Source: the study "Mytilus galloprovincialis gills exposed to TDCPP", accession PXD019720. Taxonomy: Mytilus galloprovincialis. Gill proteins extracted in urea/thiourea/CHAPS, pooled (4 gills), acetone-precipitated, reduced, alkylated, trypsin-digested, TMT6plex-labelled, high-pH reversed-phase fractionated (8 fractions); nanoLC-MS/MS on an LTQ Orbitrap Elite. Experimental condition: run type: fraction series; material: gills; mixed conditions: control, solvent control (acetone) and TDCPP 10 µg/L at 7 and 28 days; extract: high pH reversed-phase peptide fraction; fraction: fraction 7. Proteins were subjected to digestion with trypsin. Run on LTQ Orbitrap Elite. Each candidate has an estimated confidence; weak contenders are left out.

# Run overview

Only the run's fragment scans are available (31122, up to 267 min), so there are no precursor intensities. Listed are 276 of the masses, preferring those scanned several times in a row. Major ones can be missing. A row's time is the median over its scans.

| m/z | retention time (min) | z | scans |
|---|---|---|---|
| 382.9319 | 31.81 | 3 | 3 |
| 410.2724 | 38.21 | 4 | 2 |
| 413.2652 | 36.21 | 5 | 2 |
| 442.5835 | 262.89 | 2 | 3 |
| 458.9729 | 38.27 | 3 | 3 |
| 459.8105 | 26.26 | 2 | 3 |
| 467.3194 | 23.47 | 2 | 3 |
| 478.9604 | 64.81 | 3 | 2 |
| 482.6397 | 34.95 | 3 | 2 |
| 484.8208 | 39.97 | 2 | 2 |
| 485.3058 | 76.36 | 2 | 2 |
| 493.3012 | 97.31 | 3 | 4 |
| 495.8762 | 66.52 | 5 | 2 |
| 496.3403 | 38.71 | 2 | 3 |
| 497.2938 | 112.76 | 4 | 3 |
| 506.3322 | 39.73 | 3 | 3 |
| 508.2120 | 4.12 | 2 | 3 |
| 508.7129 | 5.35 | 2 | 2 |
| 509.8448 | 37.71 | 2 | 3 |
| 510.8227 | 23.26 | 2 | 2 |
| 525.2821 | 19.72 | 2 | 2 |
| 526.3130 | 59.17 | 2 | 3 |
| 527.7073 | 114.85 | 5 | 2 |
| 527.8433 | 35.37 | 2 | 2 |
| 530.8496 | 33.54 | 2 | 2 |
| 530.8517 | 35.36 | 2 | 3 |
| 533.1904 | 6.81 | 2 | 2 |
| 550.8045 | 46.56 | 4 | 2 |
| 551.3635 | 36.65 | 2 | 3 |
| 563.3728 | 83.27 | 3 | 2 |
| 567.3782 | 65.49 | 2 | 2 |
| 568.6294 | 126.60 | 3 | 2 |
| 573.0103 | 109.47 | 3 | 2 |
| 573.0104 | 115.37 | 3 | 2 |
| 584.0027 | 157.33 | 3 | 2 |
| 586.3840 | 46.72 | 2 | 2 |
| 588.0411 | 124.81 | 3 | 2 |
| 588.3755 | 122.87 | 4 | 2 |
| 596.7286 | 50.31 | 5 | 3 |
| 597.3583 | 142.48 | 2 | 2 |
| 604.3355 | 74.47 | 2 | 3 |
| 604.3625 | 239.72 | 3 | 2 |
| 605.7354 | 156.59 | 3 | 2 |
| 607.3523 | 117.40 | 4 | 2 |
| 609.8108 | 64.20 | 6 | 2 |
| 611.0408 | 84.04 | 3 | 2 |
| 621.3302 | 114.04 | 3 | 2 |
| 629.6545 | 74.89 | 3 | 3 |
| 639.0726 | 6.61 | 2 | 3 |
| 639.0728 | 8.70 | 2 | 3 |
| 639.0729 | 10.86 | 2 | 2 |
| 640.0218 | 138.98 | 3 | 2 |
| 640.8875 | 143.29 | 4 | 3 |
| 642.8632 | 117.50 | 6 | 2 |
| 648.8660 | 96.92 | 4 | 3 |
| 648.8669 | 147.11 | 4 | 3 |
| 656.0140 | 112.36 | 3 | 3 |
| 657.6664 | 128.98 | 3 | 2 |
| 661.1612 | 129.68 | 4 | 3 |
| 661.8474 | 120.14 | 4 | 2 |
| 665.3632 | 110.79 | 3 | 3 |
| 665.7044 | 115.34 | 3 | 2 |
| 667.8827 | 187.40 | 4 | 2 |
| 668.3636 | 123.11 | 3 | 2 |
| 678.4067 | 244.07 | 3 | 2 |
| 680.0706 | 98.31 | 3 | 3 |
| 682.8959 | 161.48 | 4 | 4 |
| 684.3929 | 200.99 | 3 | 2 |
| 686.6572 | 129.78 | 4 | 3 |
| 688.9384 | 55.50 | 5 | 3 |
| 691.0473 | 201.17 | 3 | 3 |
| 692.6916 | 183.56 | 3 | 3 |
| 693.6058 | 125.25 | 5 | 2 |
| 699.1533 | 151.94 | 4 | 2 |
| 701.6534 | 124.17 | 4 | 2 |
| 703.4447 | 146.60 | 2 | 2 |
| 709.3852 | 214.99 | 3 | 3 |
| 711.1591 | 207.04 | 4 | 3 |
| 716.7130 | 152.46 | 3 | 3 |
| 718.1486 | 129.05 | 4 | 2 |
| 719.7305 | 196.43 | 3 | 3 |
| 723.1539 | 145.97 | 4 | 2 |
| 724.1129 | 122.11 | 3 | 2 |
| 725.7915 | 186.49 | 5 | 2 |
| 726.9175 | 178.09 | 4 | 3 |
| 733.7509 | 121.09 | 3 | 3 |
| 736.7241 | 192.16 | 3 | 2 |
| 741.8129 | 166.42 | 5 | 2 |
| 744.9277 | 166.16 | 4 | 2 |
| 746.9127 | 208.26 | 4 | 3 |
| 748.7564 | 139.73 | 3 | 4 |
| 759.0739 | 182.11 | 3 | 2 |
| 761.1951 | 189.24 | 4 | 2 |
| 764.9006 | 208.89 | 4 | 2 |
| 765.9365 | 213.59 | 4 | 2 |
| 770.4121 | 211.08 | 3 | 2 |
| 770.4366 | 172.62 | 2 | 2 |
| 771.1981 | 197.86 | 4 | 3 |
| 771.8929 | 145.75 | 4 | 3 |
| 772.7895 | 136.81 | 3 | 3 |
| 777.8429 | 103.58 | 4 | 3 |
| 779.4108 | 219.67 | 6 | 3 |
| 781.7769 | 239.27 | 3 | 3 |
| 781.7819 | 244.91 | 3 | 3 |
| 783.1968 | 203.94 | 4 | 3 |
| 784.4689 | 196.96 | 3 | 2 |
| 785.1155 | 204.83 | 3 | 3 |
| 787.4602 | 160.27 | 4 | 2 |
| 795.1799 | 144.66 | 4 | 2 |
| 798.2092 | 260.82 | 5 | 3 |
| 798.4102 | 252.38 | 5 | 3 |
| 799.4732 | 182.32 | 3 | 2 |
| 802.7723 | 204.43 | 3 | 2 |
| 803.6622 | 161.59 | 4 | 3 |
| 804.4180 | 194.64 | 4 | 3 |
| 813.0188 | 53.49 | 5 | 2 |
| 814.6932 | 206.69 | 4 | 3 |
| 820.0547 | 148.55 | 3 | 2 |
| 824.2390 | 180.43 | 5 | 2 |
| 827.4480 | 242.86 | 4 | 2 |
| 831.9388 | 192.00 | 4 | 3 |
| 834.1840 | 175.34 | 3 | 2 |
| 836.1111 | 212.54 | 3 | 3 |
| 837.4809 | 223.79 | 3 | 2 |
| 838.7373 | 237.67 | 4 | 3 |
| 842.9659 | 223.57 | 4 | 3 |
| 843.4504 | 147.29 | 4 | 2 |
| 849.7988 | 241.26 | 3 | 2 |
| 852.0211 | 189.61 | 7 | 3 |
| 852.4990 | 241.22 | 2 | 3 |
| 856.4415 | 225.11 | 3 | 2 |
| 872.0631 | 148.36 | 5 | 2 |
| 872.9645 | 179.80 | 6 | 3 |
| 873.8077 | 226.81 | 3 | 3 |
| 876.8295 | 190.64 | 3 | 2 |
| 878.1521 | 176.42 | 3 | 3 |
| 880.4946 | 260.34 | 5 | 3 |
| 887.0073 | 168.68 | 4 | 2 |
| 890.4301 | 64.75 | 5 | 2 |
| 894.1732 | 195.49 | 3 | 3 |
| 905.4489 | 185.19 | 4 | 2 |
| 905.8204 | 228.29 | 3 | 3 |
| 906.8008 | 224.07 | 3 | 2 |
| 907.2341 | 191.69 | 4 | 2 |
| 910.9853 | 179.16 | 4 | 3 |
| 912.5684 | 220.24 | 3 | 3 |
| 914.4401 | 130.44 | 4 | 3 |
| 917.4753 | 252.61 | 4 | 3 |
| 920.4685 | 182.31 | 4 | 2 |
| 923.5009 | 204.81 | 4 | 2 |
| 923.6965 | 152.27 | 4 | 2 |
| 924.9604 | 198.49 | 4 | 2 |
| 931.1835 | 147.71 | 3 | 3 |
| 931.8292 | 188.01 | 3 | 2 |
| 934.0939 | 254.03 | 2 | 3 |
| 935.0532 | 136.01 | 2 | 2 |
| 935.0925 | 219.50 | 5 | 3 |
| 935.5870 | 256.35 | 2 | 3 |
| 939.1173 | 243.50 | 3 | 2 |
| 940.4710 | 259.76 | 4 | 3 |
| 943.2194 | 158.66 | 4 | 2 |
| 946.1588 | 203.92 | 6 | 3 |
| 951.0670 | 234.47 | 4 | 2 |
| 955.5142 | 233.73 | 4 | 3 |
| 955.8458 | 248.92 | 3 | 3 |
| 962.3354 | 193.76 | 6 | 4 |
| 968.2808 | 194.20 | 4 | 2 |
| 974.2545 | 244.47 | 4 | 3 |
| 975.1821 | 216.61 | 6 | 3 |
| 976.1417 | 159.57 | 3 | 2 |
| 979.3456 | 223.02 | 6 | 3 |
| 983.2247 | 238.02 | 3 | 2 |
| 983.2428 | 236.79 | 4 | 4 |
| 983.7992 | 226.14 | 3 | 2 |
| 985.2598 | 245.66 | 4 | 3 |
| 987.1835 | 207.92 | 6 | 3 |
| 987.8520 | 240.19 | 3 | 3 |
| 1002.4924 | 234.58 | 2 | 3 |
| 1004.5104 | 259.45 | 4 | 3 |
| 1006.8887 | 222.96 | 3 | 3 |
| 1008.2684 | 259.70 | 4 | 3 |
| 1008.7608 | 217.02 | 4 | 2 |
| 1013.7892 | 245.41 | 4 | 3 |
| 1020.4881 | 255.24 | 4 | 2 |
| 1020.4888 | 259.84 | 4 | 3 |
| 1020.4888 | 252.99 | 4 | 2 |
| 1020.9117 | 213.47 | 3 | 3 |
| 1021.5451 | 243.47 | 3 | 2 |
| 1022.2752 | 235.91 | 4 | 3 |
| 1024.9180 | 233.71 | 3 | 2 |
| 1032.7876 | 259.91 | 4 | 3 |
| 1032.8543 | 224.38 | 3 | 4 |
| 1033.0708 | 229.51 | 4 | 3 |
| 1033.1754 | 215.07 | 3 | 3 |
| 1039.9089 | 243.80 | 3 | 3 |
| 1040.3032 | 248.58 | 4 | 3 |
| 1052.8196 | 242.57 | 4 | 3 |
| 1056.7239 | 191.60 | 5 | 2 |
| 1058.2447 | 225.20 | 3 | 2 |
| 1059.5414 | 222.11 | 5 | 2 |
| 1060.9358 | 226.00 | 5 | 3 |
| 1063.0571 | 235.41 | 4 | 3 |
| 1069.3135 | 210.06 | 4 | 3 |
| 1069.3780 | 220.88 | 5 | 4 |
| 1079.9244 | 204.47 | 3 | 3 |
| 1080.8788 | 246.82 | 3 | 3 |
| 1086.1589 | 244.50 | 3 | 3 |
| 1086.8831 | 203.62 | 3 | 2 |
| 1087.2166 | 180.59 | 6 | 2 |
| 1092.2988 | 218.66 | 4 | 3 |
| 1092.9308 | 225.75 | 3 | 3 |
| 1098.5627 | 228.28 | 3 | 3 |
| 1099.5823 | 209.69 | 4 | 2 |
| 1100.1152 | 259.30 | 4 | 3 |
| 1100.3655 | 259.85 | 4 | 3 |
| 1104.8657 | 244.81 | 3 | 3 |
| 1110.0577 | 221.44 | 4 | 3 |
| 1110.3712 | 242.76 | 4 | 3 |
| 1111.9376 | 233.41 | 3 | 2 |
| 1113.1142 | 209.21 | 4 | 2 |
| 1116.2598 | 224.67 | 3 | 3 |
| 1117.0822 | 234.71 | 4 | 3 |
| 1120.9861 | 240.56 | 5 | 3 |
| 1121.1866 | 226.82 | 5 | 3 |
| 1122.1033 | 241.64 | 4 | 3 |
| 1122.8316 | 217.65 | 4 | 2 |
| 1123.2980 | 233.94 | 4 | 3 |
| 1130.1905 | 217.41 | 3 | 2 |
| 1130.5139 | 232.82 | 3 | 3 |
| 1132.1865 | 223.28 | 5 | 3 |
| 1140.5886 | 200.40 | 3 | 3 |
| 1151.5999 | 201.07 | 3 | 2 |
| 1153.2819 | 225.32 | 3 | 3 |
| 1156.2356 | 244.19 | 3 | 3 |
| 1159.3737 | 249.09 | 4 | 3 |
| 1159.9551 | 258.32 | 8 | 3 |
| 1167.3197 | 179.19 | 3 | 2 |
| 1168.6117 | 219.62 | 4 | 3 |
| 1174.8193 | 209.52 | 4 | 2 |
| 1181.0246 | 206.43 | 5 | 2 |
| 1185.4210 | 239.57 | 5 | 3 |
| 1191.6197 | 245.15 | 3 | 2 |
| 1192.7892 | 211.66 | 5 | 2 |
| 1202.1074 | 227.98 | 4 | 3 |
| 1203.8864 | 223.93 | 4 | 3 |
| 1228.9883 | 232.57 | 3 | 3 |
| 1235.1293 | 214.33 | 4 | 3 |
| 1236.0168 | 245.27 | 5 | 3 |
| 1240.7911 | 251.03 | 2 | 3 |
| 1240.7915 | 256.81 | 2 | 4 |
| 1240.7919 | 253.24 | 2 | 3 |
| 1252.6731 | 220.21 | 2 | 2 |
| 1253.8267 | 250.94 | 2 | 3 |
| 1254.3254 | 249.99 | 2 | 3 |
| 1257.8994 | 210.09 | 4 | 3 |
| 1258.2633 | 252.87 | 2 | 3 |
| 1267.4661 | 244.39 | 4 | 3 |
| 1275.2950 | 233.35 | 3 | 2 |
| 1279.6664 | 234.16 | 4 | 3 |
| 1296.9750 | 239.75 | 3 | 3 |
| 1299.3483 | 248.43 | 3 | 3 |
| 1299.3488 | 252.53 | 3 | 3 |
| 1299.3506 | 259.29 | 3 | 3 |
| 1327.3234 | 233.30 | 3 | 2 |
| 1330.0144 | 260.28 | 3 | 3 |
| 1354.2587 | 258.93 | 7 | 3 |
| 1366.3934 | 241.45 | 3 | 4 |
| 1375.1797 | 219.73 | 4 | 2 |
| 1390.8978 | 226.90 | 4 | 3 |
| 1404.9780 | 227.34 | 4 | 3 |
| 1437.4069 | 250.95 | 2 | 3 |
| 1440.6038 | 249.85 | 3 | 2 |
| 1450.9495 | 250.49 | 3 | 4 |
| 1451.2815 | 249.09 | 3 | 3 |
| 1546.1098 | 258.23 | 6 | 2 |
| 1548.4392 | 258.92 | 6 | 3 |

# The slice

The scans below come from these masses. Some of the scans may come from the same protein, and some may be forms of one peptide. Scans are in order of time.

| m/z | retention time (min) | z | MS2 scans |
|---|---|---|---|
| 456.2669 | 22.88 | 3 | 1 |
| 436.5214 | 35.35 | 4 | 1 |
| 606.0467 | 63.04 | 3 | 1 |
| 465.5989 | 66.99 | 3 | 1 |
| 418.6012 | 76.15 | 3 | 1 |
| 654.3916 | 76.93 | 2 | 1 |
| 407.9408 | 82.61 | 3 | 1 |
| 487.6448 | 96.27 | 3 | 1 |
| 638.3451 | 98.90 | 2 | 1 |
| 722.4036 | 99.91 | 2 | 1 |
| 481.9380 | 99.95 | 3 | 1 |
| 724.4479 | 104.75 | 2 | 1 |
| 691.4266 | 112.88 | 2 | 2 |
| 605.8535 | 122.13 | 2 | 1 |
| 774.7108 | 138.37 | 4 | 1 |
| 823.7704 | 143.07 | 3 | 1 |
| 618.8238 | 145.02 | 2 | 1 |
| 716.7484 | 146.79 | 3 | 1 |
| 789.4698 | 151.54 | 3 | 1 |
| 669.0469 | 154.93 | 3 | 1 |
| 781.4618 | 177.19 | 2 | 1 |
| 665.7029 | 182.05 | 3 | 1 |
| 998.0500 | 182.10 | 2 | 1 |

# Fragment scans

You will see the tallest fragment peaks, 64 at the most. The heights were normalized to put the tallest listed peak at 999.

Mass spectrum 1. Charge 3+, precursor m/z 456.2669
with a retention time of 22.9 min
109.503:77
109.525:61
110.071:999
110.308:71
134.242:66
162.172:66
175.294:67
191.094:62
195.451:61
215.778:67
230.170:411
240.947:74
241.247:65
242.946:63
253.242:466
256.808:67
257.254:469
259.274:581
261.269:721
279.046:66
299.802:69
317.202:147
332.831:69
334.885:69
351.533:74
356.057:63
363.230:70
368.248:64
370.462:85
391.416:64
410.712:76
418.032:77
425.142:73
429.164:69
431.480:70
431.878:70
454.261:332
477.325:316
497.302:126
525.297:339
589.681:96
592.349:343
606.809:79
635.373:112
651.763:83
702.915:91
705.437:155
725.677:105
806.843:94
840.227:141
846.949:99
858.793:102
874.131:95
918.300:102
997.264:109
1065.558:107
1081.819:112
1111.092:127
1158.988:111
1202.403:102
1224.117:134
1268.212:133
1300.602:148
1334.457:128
Peak assignments: [(110.07, "immonium H"), (230.17, "whole tag"), (317.20, "b1"), (454.26, "b2"), (477.33, "y2"), (497.30, "a3"), (525.30, "b3"), (592.35, "y3"), (705.44, "y4")]
Top hit: (tmt)-SHAHIDTK(tmt)
Confidence in the match: very strong
Next best: none in contention
Source protein: Neutral alpha-glucosidase AB (MGAL_10B088361, A0A8B6E2Z9)

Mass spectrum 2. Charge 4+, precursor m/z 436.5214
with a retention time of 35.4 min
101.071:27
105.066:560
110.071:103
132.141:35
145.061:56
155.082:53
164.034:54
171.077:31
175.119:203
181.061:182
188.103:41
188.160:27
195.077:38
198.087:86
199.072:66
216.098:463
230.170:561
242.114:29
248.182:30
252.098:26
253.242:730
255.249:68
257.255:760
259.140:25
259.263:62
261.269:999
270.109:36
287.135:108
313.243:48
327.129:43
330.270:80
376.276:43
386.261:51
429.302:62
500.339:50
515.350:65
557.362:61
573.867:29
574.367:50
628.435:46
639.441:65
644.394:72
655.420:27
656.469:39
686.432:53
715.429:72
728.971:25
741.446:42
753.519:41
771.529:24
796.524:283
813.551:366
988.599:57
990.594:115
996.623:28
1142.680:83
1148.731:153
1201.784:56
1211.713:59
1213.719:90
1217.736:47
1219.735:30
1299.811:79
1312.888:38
Peak assignments: [(101.07, "immonium Q"), (175.12, "y1"), (188.10, "a2"), (198.09, "b2-H2O"), (199.07, "b2-NH3"), (216.10, "b2"), (230.17, "whole tag"), (259.14, "a3"), (270.11, "b3-NH3"), (287.14, "b3"), (500.34, "int(AAK(tmt))"), (515.35, "y2-NH3"), (557.36, "int(GAAK(tmt))"), (628.44, "y3-NH3"), (639.44, "int(K(tmt)PAI)"), (728.97, "y10++"), (796.52, "y5-NH3"), (813.55, "y5"), (1312.89, "y8")]
Top hit: SQASGAAK(tmt)PAIK(tmt)R
Confidence in the match: very strong
Next best: none in contention
Source protein: Uncharacterized protein (MGAL_10B086790, A0A8B6C5U0)

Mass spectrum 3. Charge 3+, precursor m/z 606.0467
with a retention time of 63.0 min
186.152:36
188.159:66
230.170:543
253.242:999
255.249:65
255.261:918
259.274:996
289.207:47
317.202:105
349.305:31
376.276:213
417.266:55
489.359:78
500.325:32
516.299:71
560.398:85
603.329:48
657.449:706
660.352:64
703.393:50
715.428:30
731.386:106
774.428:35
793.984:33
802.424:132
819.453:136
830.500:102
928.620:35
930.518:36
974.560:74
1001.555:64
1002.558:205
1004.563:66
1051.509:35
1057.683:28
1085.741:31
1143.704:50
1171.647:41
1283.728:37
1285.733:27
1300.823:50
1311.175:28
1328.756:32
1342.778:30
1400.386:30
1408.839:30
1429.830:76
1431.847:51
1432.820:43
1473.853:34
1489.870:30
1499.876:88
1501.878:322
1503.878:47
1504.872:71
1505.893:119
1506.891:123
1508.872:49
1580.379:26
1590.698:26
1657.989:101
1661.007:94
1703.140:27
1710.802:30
Peak assignments: [(230.17, "whole tag"), (289.21, "a1"), (317.20, "b1"), (376.28, "y1"), (417.27, "a2"), (489.36, "y2"), (516.30, "b3"), (560.40, "y3"), (603.33, "b4"), (657.45, "y4"), (660.35, "b5"), (703.39, "a6"), (731.39, "b6"), (774.43, "a7"), (802.42, "b7"), (1085.74, "y6"), (1300.82, "y9")]
Top hit: (tmt)-SQASGAAK(tmt)PAIK(tmt)
Confidence in the match: very strong
Next best: none in contention
Source protein: Uncharacterized protein (MGAL_10B086790, A0A8B6C5U0)

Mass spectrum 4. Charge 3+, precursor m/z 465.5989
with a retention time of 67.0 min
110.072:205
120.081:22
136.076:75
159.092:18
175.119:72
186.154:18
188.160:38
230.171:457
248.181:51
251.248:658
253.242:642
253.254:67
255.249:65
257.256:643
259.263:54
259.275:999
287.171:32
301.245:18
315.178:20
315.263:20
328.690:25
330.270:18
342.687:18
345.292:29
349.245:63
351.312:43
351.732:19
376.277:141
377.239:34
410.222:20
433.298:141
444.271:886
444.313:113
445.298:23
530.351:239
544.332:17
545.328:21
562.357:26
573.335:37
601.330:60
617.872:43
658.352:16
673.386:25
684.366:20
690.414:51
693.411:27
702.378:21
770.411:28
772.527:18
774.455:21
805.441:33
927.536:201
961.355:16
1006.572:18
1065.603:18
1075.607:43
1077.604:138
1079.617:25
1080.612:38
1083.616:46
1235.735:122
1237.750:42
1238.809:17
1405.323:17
Peak assignments: [(110.07, "immonium H"), (120.08, "immonium F"), (136.08, "immonium Y"), (230.17, "whole tag"), (342.69, "b4-H2O++"), (349.25, "a1"), (376.28, "y1"), (377.24, "b1"), (433.30, "y2"), (530.35, "y3"), (573.34, "a3"), (601.33, "b3"), (684.37, "b4-H2O"), (693.41, "y4"), (702.38, "b4")]
Top hit: (tmt)-FSHTYPGK(tmt)
Confidence in the match: strong
Next best: none in contention
Source protein: TIR domain-containing protein (MGAL_10B015396, A0A8B6CSD7)

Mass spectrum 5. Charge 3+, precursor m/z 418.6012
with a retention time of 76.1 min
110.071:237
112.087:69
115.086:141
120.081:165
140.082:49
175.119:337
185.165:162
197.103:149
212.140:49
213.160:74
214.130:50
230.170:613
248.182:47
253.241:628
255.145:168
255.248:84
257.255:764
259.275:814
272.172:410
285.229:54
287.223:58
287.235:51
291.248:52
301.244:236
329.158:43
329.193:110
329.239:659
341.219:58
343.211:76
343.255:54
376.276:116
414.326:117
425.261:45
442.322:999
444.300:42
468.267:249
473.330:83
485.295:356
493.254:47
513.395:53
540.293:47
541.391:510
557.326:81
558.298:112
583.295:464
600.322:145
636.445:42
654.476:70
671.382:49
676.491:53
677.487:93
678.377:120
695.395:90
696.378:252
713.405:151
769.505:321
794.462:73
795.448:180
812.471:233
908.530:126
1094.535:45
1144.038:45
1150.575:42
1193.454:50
Peak assignments: [(112.09, "immonium R-NH3"), (175.12, "y1"), (185.17, "int(IV-CO)"), (213.16, "int(IV)"), (214.13, "int(GR)"), (230.17, "whole tag"), (255.15, "y2-NH3"), (272.17, "y2"), (301.24, "a1"), (329.16, "int(DGR)"), (329.24, "b1"), (414.33, "a2"), (442.32, "b2"), (468.27, "y4-NH3"), (485.30, "y4"), (513.40, "a3"), (541.39, "b3"), (583.30, "y5-NH3"), (600.32, "y5"), (654.48, "b4"), (695.40, "y6-H2O"), (696.38, "y6-NH3"), (713.41, "y6"), (769.51, "b5"), (794.46, "y7-H2O"), (795.45, "y7-NH3"), (812.47, "y7"), (908.53, "y8-NH3")]
Top hit: (tmt)-VIVIDGRPR
Confidence in the match: very strong
Next best: none in contention
Source protein: Translation initiation factor eIF2B subunit delta (MGAL_10B031346, A0A8B6C6H4)

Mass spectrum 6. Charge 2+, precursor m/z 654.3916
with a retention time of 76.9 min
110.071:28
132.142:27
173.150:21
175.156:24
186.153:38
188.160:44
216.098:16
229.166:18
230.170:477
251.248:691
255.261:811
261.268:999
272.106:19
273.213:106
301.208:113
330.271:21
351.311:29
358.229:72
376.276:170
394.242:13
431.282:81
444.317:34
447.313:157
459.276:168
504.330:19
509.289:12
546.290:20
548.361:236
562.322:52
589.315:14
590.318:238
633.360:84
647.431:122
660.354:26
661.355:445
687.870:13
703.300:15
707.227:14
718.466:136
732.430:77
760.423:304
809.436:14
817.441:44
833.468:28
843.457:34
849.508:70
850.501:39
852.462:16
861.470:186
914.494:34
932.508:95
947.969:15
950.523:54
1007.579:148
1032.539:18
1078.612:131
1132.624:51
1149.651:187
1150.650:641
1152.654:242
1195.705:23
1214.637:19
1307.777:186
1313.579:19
Peak assignments: [(230.17, "whole tag"), (273.21, "a1"), (301.21, "b1"), (358.23, "b2"), (376.28, "y1"), (431.28, "a3"), (447.31, "y2"), (459.28, "b3"), (548.36, "y3"), (562.32, "a4"), (590.32, "b4"), (633.36, "a5"), (647.43, "y4"), (661.36, "b5"), (718.47, "y5"), (732.43, "a6"), (760.42, "b6"), (843.46, "b7-H2O"), (849.51, "y6"), (861.47, "b7"), (914.49, "b8-H2O"), (932.51, "b8"), (1007.58, "y8"), (1307.78, "precursor")]
Top hit: (tmt)-AGTMAVTAK(tmt)
Confidence in the match: very strong
Next best: none in contention
Source protein: a variant or close relative of Uncharacterized protein (MGAL_10B086790, A0A8B6C5U0)

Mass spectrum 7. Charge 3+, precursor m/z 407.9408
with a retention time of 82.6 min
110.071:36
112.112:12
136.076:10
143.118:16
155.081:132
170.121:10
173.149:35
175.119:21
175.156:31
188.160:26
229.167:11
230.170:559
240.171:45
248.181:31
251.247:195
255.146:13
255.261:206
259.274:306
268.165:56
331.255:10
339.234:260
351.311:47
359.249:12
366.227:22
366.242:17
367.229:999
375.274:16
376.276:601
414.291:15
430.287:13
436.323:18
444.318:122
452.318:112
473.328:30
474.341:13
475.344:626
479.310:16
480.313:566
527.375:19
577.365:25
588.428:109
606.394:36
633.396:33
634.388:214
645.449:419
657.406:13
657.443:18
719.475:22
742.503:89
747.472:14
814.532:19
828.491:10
Peak assignments: [(110.07, "immonium H"), (155.08, "int(PG)"), (230.17, "whole tag"), (268.17, "int(IPG)"), (339.23, "a1"), (359.25, "y1-NH3"), (367.23, "b1"), (376.28, "y1"), (452.32, "a2"), (475.34, "y2"), (480.31, "b2"), (577.37, "b3"), (588.43, "y3"), (606.39, "a4"), (634.39, "b4"), (645.45, "y4"), (719.48, "a5"), (742.50, "y5"), (747.47, "b5")]
Top hit: (tmt)-HIPGIVK(tmt)
Confidence in the match: very strong
Next best: none in contention
Source protein: Annexin (MGAL_10B048093, A0A8B6F861)

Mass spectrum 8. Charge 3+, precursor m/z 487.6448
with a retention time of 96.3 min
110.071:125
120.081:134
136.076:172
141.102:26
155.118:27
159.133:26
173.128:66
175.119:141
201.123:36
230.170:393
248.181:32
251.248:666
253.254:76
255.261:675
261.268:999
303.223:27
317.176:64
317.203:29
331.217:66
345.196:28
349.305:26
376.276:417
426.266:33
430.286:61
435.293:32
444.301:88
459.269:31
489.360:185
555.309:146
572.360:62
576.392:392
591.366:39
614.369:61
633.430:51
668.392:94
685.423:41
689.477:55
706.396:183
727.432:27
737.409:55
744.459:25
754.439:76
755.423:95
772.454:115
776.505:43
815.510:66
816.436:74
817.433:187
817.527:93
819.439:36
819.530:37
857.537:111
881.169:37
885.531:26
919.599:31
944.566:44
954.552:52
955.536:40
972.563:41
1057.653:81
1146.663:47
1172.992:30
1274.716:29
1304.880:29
Peak assignments: [(230.17, "whole tag"), (376.28, "y1"), (426.27, "b2-NH3"), (489.36, "y2"), (555.31, "b3-NH3"), (576.39, "y3"), (668.39, "b4-NH3"), (685.42, "b4"), (689.48, "y4"), (744.46, "a5"), (754.44, "b5-H2O"), (755.42, "b5-NH3"), (772.45, "b5"), (776.51, "y5"), (857.54, "a6"), (885.53, "b6"), (954.55, "b7-H2O"), (955.54, "b7-NH3"), (972.56, "b7"), (1057.65, "y8-H2O")]
Top hit: (tmt)-RGELSLSLK(tmt)
Confidence in the match: very strong
Next best: none in contention
Source protein: Guanine nucleotide exchange factor VAV (MGAL_10B020369, A0A8B6GFJ4)

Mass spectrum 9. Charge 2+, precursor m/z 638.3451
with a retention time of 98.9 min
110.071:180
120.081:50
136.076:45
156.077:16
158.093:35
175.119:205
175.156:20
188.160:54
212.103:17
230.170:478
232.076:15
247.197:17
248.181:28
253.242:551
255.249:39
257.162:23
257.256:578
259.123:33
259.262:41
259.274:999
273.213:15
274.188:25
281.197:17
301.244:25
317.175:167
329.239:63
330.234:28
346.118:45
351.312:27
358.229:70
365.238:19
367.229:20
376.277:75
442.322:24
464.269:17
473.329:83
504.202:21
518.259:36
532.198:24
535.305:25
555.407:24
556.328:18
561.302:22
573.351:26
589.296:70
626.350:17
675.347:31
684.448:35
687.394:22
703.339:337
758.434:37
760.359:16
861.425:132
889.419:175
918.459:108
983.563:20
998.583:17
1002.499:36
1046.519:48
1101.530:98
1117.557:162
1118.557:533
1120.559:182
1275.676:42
Peak assignments: [(158.09, "y1-NH3"), (175.12, "y1"), (230.17, "whole tag"), (257.16, "y2-NH3"), (274.19, "y2"), (330.23, "a1"), (358.23, "b1"), (518.26, "b2"), (556.33, "y4-NH3"), (561.30, "a3"), (573.35, "y4"), (589.30, "b3"), (675.35, "a4"), (687.39, "y5"), (703.34, "b4"), (758.43, "y6"), (861.43, "a5"), (889.42, "b5"), (918.46, "y7"), (1002.50, "b6"), (1275.68, "precursor")]
Top hit: (tmt)-QC(cam)ANWLVR
Confidence in the match: very strong
Next best: none in contention
Source protein: Guanine nucleotide exchange factor VAV (MGAL_10B020369, A0A8B6GFJ4)

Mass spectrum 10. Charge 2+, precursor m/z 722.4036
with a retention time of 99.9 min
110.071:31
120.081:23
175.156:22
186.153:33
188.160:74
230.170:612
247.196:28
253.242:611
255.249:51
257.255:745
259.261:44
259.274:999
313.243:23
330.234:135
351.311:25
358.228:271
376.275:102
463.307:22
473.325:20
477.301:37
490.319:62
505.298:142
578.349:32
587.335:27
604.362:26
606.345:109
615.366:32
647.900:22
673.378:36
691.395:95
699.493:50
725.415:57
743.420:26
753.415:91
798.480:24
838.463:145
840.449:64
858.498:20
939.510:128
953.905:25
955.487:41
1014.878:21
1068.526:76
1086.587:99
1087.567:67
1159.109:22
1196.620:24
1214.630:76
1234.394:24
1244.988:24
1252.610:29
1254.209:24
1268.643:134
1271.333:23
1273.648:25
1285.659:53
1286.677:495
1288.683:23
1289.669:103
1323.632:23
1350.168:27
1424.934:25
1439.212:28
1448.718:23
Peak assignments: [(120.08, "immonium F"), (230.17, "whole tag"), (330.23, "a1"), (358.23, "b1"), (376.28, "y1"), (477.30, "a2"), (490.32, "y2"), (505.30, "b2"), (578.35, "a3"), (587.34, "y3-NH3"), (604.36, "y3"), (606.35, "b3"), (673.38, "y4-H2O"), (691.40, "y4"), (725.42, "a4"), (753.42, "b4"), (838.46, "y5"), (840.45, "b5"), (939.51, "y6"), (1068.53, "b7"), (1086.59, "y7")]
Top hit: (tmt)-QFTFSNNK(tmt)
Confidence in the match: very strong
Next best: none in contention
Source protein: Neutral alpha-glucosidase AB (MGAL_10B088361, A0A8B6E2Z9)

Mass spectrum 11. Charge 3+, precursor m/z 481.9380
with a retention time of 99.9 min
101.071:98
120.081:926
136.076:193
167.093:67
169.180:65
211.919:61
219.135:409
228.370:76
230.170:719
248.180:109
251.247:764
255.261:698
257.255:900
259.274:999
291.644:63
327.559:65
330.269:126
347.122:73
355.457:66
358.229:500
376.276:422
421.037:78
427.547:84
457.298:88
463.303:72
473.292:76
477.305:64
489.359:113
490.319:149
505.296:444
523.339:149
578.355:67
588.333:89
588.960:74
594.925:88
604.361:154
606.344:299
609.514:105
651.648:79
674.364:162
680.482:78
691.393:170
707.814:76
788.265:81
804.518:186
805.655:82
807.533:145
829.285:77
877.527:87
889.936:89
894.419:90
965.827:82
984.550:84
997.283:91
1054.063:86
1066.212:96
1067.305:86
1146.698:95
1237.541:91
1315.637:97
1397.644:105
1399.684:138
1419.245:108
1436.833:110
Same neutral mass as scan 10, at another charge and at about the same time. Shared peaks include that scan's b1, b2, b3, y1, y2, y3 and y4.
Peak assignments: [(101.07, "immonium Q"), (120.08, "immonium F"), (230.17, "whole tag"), (358.23, "b1"), (376.28, "y1"), (473.29, "y2-NH3"), (477.31, "a2"), (490.32, "y2"), (505.30, "b2"), (578.36, "a3"), (588.33, "b3-H2O"), (604.36, "y3"), (606.34, "b3"), (674.36, "y4-NH3"), (691.39, "y4")]
Top hit: (tmt)-QFTFSNNK(tmt)
Confidence in the match: very strong
Next best: none in contention
Source protein: Neutral alpha-glucosidase AB (MGAL_10B088361, A0A8B6E2Z9)

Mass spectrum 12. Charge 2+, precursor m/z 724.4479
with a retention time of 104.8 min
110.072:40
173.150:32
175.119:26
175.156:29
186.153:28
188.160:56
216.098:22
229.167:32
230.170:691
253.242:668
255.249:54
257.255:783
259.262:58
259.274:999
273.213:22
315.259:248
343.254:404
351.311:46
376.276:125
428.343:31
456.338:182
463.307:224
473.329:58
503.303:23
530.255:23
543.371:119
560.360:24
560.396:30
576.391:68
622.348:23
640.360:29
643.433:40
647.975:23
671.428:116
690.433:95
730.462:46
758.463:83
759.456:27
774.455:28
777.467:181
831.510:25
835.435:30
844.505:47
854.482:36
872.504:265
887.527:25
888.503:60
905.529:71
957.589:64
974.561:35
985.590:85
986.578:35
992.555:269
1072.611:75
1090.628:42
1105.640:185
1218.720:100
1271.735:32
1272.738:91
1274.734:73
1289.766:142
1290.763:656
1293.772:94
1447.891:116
Peak assignments: [(230.17, "whole tag"), (315.26, "a1"), (343.25, "b1"), (376.28, "y1"), (428.34, "a2"), (456.34, "b2"), (463.31, "y2"), (543.37, "b3"), (576.39, "y3"), (643.43, "a4"), (671.43, "b4"), (690.43, "y4"), (730.46, "a5"), (758.46, "b5"), (759.46, "y5-H2O"), (777.47, "y5"), (844.51, "a6"), (872.50, "b6"), (888.50, "y6-NH3"), (905.53, "y6"), (957.59, "a7"), (985.59, "b7"), (992.56, "y7"), (1072.61, "b8"), (1105.64, "y8"), (1447.89, "precursor")]
Top hit: (tmt)-LLSQSNISK(tmt)
Confidence in the match: very strong
Next best: none in contention
Source protein: non-specific serine/threonine protein kinase (MGAL_10B034159, A0A8B6E2E6)

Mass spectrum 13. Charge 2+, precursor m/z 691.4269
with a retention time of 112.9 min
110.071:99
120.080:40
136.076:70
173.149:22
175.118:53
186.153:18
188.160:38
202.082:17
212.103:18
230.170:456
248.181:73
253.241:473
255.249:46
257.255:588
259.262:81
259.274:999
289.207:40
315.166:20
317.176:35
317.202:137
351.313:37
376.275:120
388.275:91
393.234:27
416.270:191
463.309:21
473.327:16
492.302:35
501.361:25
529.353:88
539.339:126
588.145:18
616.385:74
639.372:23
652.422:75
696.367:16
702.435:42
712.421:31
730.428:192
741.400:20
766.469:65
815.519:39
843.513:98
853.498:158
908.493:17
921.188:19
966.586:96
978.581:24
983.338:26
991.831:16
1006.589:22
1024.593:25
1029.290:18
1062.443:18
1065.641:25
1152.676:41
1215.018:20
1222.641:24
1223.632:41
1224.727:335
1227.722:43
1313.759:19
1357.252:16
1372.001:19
Peak assignments: [(136.08, "immonium Y"), (230.17, "whole tag"), (289.21, "a1"), (315.17, "int(ISN)"), (317.20, "b1"), (376.28, "y1"), (388.28, "a2"), (416.27, "b2"), (501.36, "a3"), (529.35, "b3"), (539.34, "y2"), (616.39, "b4"), (652.42, "y3"), (702.44, "a5"), (712.42, "b5-H2O"), (730.43, "b5"), (766.47, "y4"), (815.52, "a6"), (843.51, "b6"), (853.50, "y5"), (966.59, "y6"), (1065.64, "y7")]
Top hit: (tmt)-SVISNIYK(tmt)
Confidence in the match: very strong
Next best: none in contention
Source protein: TIR domain-containing protein (MGAL_10B015396, A0A8B6CSD7)

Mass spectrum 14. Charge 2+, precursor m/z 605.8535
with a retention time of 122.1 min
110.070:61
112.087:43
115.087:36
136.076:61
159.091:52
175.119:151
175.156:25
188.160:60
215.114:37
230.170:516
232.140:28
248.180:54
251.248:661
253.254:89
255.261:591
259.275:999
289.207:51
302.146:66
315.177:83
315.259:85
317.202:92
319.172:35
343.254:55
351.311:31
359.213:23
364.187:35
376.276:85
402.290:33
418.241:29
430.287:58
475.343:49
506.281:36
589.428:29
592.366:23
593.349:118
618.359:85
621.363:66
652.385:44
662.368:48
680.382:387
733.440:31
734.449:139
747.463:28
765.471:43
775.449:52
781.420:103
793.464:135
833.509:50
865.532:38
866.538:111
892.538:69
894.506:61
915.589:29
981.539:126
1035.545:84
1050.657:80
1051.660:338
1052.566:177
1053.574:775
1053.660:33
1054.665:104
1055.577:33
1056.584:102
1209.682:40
Peak assignments: [(112.09, "immonium R-NH3"), (136.08, "immonium Y"), (175.12, "y1"), (215.11, "y2-NH3"), (230.17, "whole tag"), (232.14, "y2"), (289.21, "a1"), (302.15, "y3-NH3"), (317.20, "b1"), (319.17, "y3"), (364.19, "int(LYS)"), (402.29, "a2"), (418.24, "y4"), (430.29, "b2"), (593.35, "b3"), (618.36, "y6"), (652.39, "a4"), (662.37, "b4-H2O"), (680.38, "b4"), (765.47, "a5"), (775.45, "b5-H2O"), (781.42, "y7"), (793.46, "b5"), (892.54, "b6"), (894.51, "y8")]
Top hit: (tmt)-SLYSIVSGR
Confidence in the match: very strong
Next best: none in contention
Source protein: TIR domain-containing protein (MGAL_10B015396, A0A8B6CSD7)

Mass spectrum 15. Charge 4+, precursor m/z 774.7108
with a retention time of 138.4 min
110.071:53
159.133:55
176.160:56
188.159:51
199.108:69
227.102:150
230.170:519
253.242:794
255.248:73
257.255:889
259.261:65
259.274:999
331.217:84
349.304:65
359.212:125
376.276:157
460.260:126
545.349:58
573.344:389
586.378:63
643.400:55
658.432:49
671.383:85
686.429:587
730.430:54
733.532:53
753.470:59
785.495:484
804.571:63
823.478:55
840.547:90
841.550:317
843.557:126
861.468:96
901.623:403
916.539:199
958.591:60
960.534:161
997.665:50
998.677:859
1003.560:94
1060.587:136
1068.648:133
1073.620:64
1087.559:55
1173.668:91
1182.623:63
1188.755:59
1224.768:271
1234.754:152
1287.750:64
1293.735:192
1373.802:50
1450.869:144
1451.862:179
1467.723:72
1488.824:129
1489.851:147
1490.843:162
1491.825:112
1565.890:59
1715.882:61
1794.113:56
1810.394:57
Peak assignments: [(230.17, "whole tag"), (331.22, "a1"), (359.21, "b1"), (376.28, "y1"), (460.26, "b2"), (545.35, "a3"), (573.34, "b3"), (586.38, "int(LK(tmt)D)"), (643.40, "int(GLK(tmt)D)"), (658.43, "a4"), (686.43, "b4"), (733.53, "y2"), (785.50, "b5"), (804.57, "y3"), (823.48, "b11++"), (901.62, "y4"), (916.54, "b6"), (998.68, "y5"), (1003.56, "b7"), (1060.59, "b8"), (1173.67, "b9"), (1224.77, "y7"), (1450.87, "y9"), (1451.86, "y9 isotope"), (1565.89, "y10")]
Top hit: (tmt)-ETLLVMSGLK(tmt)DPEPEPPAK(tmt)K(tmt)
Confidence in the match: very strong
Next best: none in contention
Source protein: Uncharacterized protein (MGAL_10B086790, A0A8B6C5U0)

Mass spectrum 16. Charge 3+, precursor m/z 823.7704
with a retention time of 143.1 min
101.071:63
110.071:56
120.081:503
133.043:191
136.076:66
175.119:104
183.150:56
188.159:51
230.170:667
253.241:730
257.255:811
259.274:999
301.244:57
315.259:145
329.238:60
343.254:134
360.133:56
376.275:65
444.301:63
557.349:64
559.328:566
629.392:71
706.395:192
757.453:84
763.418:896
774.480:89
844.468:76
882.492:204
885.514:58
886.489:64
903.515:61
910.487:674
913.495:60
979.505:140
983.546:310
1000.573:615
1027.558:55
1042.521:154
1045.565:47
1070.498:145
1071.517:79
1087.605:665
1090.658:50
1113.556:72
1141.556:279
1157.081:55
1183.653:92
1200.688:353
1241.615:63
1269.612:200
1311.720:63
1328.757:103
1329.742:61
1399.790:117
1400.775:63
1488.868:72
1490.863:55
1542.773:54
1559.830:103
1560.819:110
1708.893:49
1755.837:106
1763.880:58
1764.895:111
Peak assignments: [(101.07, "immonium Q"), (120.08, "immonium F"), (133.04, "immonium C(cam)"), (175.12, "y1"), (230.17, "whole tag"), (315.26, "a1"), (343.25, "b1"), (360.13, "int(C(cam)AQ)"), (444.30, "b2"), (559.33, "b3"), (629.39, "y3-NH3"), (706.40, "b4"), (757.45, "y4-NH3"), (763.42, "b5"), (774.48, "y4"), (882.49, "a6"), (885.51, "y5-H2O"), (886.49, "y5-NH3"), (903.52, "y5"), (910.49, "b6"), (983.55, "y6-NH3"), (1000.57, "y6"), (1087.61, "y7"), (1113.56, "a8"), (1141.56, "b8"), (1183.65, "y8-NH3"), (1200.69, "y8"), (1241.62, "a9"), (1269.61, "b9"), (1311.72, "y9-NH3"), (1328.76, "y9"), (1399.79, "y10")]
Top hit: (tmt)-LTDFGFC(cam)AQLSPEQNK(tmt)R
Confidence in the match: very strong
Next best: none in contention
Source protein: non-specific serine/threonine protein kinase (MGAL_10B034159, A0A8B6E2E6)

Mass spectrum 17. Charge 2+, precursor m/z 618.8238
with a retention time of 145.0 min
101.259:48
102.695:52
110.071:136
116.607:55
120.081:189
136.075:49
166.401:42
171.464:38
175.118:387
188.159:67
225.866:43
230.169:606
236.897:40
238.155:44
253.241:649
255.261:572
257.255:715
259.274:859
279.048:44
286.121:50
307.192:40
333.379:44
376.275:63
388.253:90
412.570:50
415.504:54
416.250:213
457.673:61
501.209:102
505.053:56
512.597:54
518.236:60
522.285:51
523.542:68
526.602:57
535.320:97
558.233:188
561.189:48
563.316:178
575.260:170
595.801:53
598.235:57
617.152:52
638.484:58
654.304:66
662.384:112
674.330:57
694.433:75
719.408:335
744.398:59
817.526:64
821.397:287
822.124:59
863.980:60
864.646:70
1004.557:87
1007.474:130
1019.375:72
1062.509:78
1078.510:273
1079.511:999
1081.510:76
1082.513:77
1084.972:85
Peak assignments: [(120.08, "immonium F"), (175.12, "y1"), (230.17, "whole tag"), (286.12, "int(GPM)"), (388.25, "a1"), (416.25, "b1"), (501.21, "y4-NH3"), (518.24, "y4"), (535.32, "a2"), (558.23, "y5-NH3"), (563.32, "b2"), (575.26, "y5"), (662.38, "b3"), (674.33, "y6"), (719.41, "b4"), (821.40, "y7")]
Top hit: (tmt)-WFVGPMDR
Confidence in the match: very strong
Next best: none in contention
Source protein: Guanine nucleotide exchange factor VAV (MGAL_10B020369, A0A8B6GFJ4)

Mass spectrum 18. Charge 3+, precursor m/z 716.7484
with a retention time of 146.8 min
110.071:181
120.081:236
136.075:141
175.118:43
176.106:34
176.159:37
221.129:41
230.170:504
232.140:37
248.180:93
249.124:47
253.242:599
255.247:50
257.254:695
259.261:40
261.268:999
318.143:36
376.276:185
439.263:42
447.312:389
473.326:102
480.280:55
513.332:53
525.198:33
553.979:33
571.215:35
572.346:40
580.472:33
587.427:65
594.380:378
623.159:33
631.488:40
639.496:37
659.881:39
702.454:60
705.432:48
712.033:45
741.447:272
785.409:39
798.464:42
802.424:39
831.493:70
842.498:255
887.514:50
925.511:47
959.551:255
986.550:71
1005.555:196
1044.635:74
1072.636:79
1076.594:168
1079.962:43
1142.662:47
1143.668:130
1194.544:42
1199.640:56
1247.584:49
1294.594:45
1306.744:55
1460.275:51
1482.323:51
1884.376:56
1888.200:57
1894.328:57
Peak assignments: [(120.08, "immonium F"), (136.08, "immonium Y"), (230.17, "whole tag"), (376.28, "y1"), (447.31, "y2"), (480.28, "b4++"), (572.35, "b6++"), (587.43, "b1"), (594.38, "y3"), (702.45, "b2"), (741.45, "y4"), (831.49, "b3"), (842.50, "y5"), (959.55, "b4"), (1005.56, "y6"), (1044.64, "a5"), (1072.64, "b5"), (1076.59, "y7"), (1143.67, "b6"), (1306.74, "b7")]
Top hit: (tmt)-K(tmt)DEQIAYTFFAK(tmt)
Confidence in the match: very strong
Next best: none in contention
Source protein: Guanine nucleotide exchange factor VAV (MGAL_10B020369, A0A8B6GFJ4)

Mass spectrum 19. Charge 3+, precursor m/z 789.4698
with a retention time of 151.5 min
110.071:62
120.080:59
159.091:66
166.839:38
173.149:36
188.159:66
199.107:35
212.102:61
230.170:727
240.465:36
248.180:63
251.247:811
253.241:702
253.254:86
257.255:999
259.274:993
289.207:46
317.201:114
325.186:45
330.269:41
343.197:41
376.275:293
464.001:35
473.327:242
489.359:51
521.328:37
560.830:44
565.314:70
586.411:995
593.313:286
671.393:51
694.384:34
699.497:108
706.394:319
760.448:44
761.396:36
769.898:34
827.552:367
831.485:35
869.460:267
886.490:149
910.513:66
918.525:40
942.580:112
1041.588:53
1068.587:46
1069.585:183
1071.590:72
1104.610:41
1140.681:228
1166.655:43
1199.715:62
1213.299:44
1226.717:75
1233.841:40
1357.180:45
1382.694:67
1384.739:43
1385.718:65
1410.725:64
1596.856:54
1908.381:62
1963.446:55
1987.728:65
Peak assignments: [(120.08, "immonium F"), (230.17, "whole tag"), (289.21, "a1"), (317.20, "b1"), (376.28, "y1"), (489.36, "y2"), (565.31, "a3"), (586.41, "y3"), (593.31, "b3"), (671.39, "int(K(tmt)PTN(deam))"), (699.50, "y4"), (706.39, "b4"), (827.55, "y6"), (869.46, "b5"), (942.58, "y7"), (1140.68, "y9"), (1226.72, "b6"), (1596.86, "b10")]
Top hit: (tmt)-SFELYK(tmt)PTN(deam)GAIPIK(tmt)
Confidence in the match: very strong
Next best: none in contention
Source protein: EF-hand domain-containing protein (MGAL_10B054062, A0A8B6EPJ8)

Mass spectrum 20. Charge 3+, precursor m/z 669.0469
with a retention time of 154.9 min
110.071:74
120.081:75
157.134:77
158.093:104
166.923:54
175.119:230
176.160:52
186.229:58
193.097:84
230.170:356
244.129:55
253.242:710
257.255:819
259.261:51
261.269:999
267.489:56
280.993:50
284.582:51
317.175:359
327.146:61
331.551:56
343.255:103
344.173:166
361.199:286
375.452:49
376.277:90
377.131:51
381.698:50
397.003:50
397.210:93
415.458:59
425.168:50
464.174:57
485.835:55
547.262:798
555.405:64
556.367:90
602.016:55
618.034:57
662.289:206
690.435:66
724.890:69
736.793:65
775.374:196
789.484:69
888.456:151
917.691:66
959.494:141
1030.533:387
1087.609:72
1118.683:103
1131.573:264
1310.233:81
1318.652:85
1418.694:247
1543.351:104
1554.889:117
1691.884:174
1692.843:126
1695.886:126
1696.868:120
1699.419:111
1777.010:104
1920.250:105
Peak assignments: [(158.09, "y1-NH3"), (175.12, "y1"), (230.17, "whole tag"), (244.13, "int(TAA)"), (344.17, "y2-NH3"), (361.20, "y2"), (547.26, "y4"), (662.29, "y5"), (775.37, "y6"), (888.46, "y7"), (959.49, "y8"), (1030.53, "y9"), (1131.57, "y10"), (1418.69, "y12")]
Top hit: (tmt)-K(tmt)TWTAALLDGEWR
Confidence in the match: very strong
Next best: none in contention
Source protein: KY-like immunoglobulin-like domain-containing protein (MGAL_10B000226, A0A8B6E6F7)

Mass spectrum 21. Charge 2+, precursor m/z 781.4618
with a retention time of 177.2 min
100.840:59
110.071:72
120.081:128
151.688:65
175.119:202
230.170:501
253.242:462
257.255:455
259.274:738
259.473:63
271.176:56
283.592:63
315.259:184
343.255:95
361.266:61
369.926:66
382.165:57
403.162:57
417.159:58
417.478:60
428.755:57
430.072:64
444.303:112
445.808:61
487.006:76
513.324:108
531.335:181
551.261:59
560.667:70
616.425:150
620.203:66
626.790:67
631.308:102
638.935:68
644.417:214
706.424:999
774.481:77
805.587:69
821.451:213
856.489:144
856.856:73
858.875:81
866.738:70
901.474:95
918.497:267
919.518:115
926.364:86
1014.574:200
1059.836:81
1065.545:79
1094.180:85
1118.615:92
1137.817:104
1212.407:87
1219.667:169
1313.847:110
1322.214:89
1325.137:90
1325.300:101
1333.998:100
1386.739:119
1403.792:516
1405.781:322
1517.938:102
Peak assignments: [(120.08, "immonium F"), (175.12, "y1"), (230.17, "whole tag"), (271.18, "y2-NH3"), (315.26, "a1"), (343.26, "b1"), (444.30, "b2"), (513.32, "b3-H2O"), (531.34, "b3"), (616.43, "a4"), (631.31, "int(PN(deam)GTFL)"), (644.42, "b4"), (706.42, "y6"), (821.45, "y7"), (856.49, "b6"), (901.47, "y8-NH3"), (918.50, "y8"), (1014.57, "b8"), (1118.62, "y10"), (1219.67, "y11")]
Top hit: (tmt)-LTSLPN(deam)GTFLIR
Confidence in the match: very strong
Next best: none in contention
Source protein: Guanine nucleotide exchange factor VAV (MGAL_10B020369, A0A8B6GFJ4)

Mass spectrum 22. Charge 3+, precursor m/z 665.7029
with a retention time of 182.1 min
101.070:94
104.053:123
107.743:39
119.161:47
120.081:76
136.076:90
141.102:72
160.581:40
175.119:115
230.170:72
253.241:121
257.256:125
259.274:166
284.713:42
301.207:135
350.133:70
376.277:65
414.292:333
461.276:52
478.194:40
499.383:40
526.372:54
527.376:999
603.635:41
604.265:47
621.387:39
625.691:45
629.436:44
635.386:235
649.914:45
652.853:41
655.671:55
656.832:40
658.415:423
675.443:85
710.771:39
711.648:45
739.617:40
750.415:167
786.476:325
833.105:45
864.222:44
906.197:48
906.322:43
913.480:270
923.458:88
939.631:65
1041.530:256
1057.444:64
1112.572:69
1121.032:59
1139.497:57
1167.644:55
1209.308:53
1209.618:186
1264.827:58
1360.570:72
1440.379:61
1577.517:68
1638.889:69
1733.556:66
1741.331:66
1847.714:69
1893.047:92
Peak assignments: [(101.07, "immonium Q"), (104.05, "immonium M"), (136.08, "immonium Y"), (175.12, "y1"), (230.17, "whole tag"), (301.21, "b1"), (350.13, "int(YDA)"), (414.29, "b2"), (461.28, "int(AYLL)"), (478.19, "int(AQYD)"), (499.38, "a3"), (527.38, "b3"), (635.39, "y5"), (658.42, "b4"), (750.42, "y6"), (786.48, "b5"), (913.48, "y7"), (1041.53, "y8"), (1112.57, "y9"), (1209.62, "y10")]
Top hit: (tmt)-ALLMQPAQYDAYLLR
Confidence in the match: very strong
Next best: none in contention
Source protein: Annexin (MGAL_10B048093, A0A8B6F861)

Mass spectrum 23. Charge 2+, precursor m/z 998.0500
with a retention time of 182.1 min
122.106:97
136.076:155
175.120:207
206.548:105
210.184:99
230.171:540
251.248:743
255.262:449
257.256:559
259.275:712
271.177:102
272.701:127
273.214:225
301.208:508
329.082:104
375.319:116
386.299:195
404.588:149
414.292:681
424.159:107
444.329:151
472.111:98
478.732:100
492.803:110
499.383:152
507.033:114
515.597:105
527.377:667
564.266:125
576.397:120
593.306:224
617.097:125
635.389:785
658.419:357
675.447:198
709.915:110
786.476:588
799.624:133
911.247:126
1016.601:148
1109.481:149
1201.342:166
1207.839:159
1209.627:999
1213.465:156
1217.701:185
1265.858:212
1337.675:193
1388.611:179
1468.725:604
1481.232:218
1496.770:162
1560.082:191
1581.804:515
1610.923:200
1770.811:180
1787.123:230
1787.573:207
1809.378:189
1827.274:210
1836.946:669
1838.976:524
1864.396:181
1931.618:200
The same neutral mass as scan 22, at another charge and at about the same time. The peaks in common include scan 22's b1, b2, b3, b4, b5, y1, y5 and y10.
Peak assignments: [(136.08, "immonium Y"), (175.12, "y1"), (230.17, "whole tag"), (271.18, "y2-NH3"), (273.21, "a1"), (301.21, "b1"), (386.30, "a2"), (414.29, "b2"), (499.38, "a3"), (527.38, "b3"), (635.39, "y5"), (658.42, "b4"), (786.48, "b5"), (1209.63, "y10"), (1468.73, "y12"), (1581.80, "y13")]
Top hit: (tmt)-ALLMQPAQYDAYLLR
Confidence in the match: very strong
Next best: none in contention
Source protein: Annexin (MGAL_10B048093, A0A8B6F861)

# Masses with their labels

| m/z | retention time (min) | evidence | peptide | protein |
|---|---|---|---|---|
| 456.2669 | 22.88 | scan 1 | (tmt)-SHAHIDTK(tmt) | Neutral alpha-glucosidase AB (A0A8B6E2Z9) |
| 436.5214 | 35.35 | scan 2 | SQASGAAK(tmt)PAIK(tmt)R | Uncharacterized protein (A0A8B6C5U0) |
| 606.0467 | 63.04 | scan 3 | (tmt)-SQASGAAK(tmt)PAIK(tmt) | Uncharacterized protein (A0A8B6C5U0) |
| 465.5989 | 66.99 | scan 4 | (tmt)-FSHTYPGK(tmt) | TIR domain-containing protein (A0A8B6CSD7) |
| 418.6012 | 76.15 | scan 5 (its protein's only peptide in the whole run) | (tmt)-VIVIDGRPR | Translation initiation factor eIF2B subunit delta (A0A8B6C6H4) (rests on one peptide) |
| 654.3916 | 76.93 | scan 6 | (tmt)-AGTMAVTAK(tmt) | a variant or close relative of Uncharacterized protein (A0A8B6C5U0) |
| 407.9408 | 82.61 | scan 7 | (tmt)-HIPGIVK(tmt) | Annexin (A0A8B6F861) |
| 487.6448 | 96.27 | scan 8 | (tmt)-RGELSLSLK(tmt) | Guanine nucleotide exchange factor VAV (A0A8B6GFJ4) |
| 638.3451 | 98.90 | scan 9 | (tmt)-QC(cam)ANWLVR | Guanine nucleotide exchange factor VAV (A0A8B6GFJ4) |
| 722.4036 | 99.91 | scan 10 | (tmt)-QFTFSNNK(tmt) | Neutral alpha-glucosidase AB (A0A8B6E2Z9) |
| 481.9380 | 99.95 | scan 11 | (tmt)-QFTFSNNK(tmt) | Neutral alpha-glucosidase AB (A0A8B6E2Z9) |
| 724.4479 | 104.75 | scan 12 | (tmt)-LLSQSNISK(tmt) | non-specific serine/threonine protein kinase (A0A8B6E2E6) |
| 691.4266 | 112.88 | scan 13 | (tmt)-SVISNIYK(tmt) | TIR domain-containing protein (A0A8B6CSD7) |
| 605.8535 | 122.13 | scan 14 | (tmt)-SLYSIVSGR | TIR domain-containing protein (A0A8B6CSD7) |
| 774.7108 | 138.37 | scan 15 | (tmt)-ETLLVMSGLK(tmt)DPEPEPPAK(tmt)K(tmt) | Uncharacterized protein (A0A8B6C5U0) |
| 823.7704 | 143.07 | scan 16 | (tmt)-LTDFGFC(cam)AQLSPEQNK(tmt)R | non-specific serine/threonine protein kinase (A0A8B6E2E6) |
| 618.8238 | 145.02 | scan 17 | (tmt)-WFVGPMDR | Guanine nucleotide exchange factor VAV (A0A8B6GFJ4) |
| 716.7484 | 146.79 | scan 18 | (tmt)-K(tmt)DEQIAYTFFAK(tmt) | Guanine nucleotide exchange factor VAV (A0A8B6GFJ4) |
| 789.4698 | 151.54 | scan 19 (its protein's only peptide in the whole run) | (tmt)-SFELYK(tmt)PTN(deam)GAIPIK(tmt) | EF-hand domain-containing protein (A0A8B6EPJ8) (rests on one peptide) |
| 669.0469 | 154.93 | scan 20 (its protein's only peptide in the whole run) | (tmt)-K(tmt)TWTAALLDGEWR | KY-like immunoglobulin-like domain-containing protein (A0A8B6E6F7) (rests on one peptide) |
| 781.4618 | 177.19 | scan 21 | (tmt)-LTSLPN(deam)GTFLIR | Guanine nucleotide exchange factor VAV (A0A8B6GFJ4) |
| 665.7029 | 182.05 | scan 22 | (tmt)-ALLMQPAQYDAYLLR | Annexin (A0A8B6F861) |
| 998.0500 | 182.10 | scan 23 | (tmt)-ALLMQPAQYDAYLLR | Annexin (A0A8B6F861) |

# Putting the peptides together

- Scans 1, 10 and 11: 2 peptides of Neutral alpha-glucosidase AB (MGAL_10B088361, A0A8B6E2Z9). These scans cover residues 670-677 and 858-865 of its 938 residues.
- Scans 2, 3, 6 and 15: 4 peptides of Uncharacterized protein (MGAL_10B086790, A0A8B6C5U0) or of its close relatives.
- Scans 4, 13 and 14: 3 peptides of TIR domain-containing protein (MGAL_10B015396, A0A8B6CSD7). These scans cover residues 298-305, 530-538 and 633-640 of its 733 residues.
- Scans 7, 22 and 23: 2 peptides of Annexin (MGAL_10B048093, A0A8B6F861). These scans cover residues 18-24 and 506-520 of its 1108 residues.
- Scans 8, 9, 17, 18 and 21: 5 peptides of Guanine nucleotide exchange factor VAV (MGAL_10B020369, A0A8B6GFJ4). These scans cover residues 7-14, 502-513, 727-734, 741-752 and 760-768 of its 899 residues.
- Scans 12 and 16: 2 peptides of non-specific serine/threonine protein kinase (MGAL_10B034159, A0A8B6E2E6). These scans cover residues 94-102 and 387-403 of its 526 residues.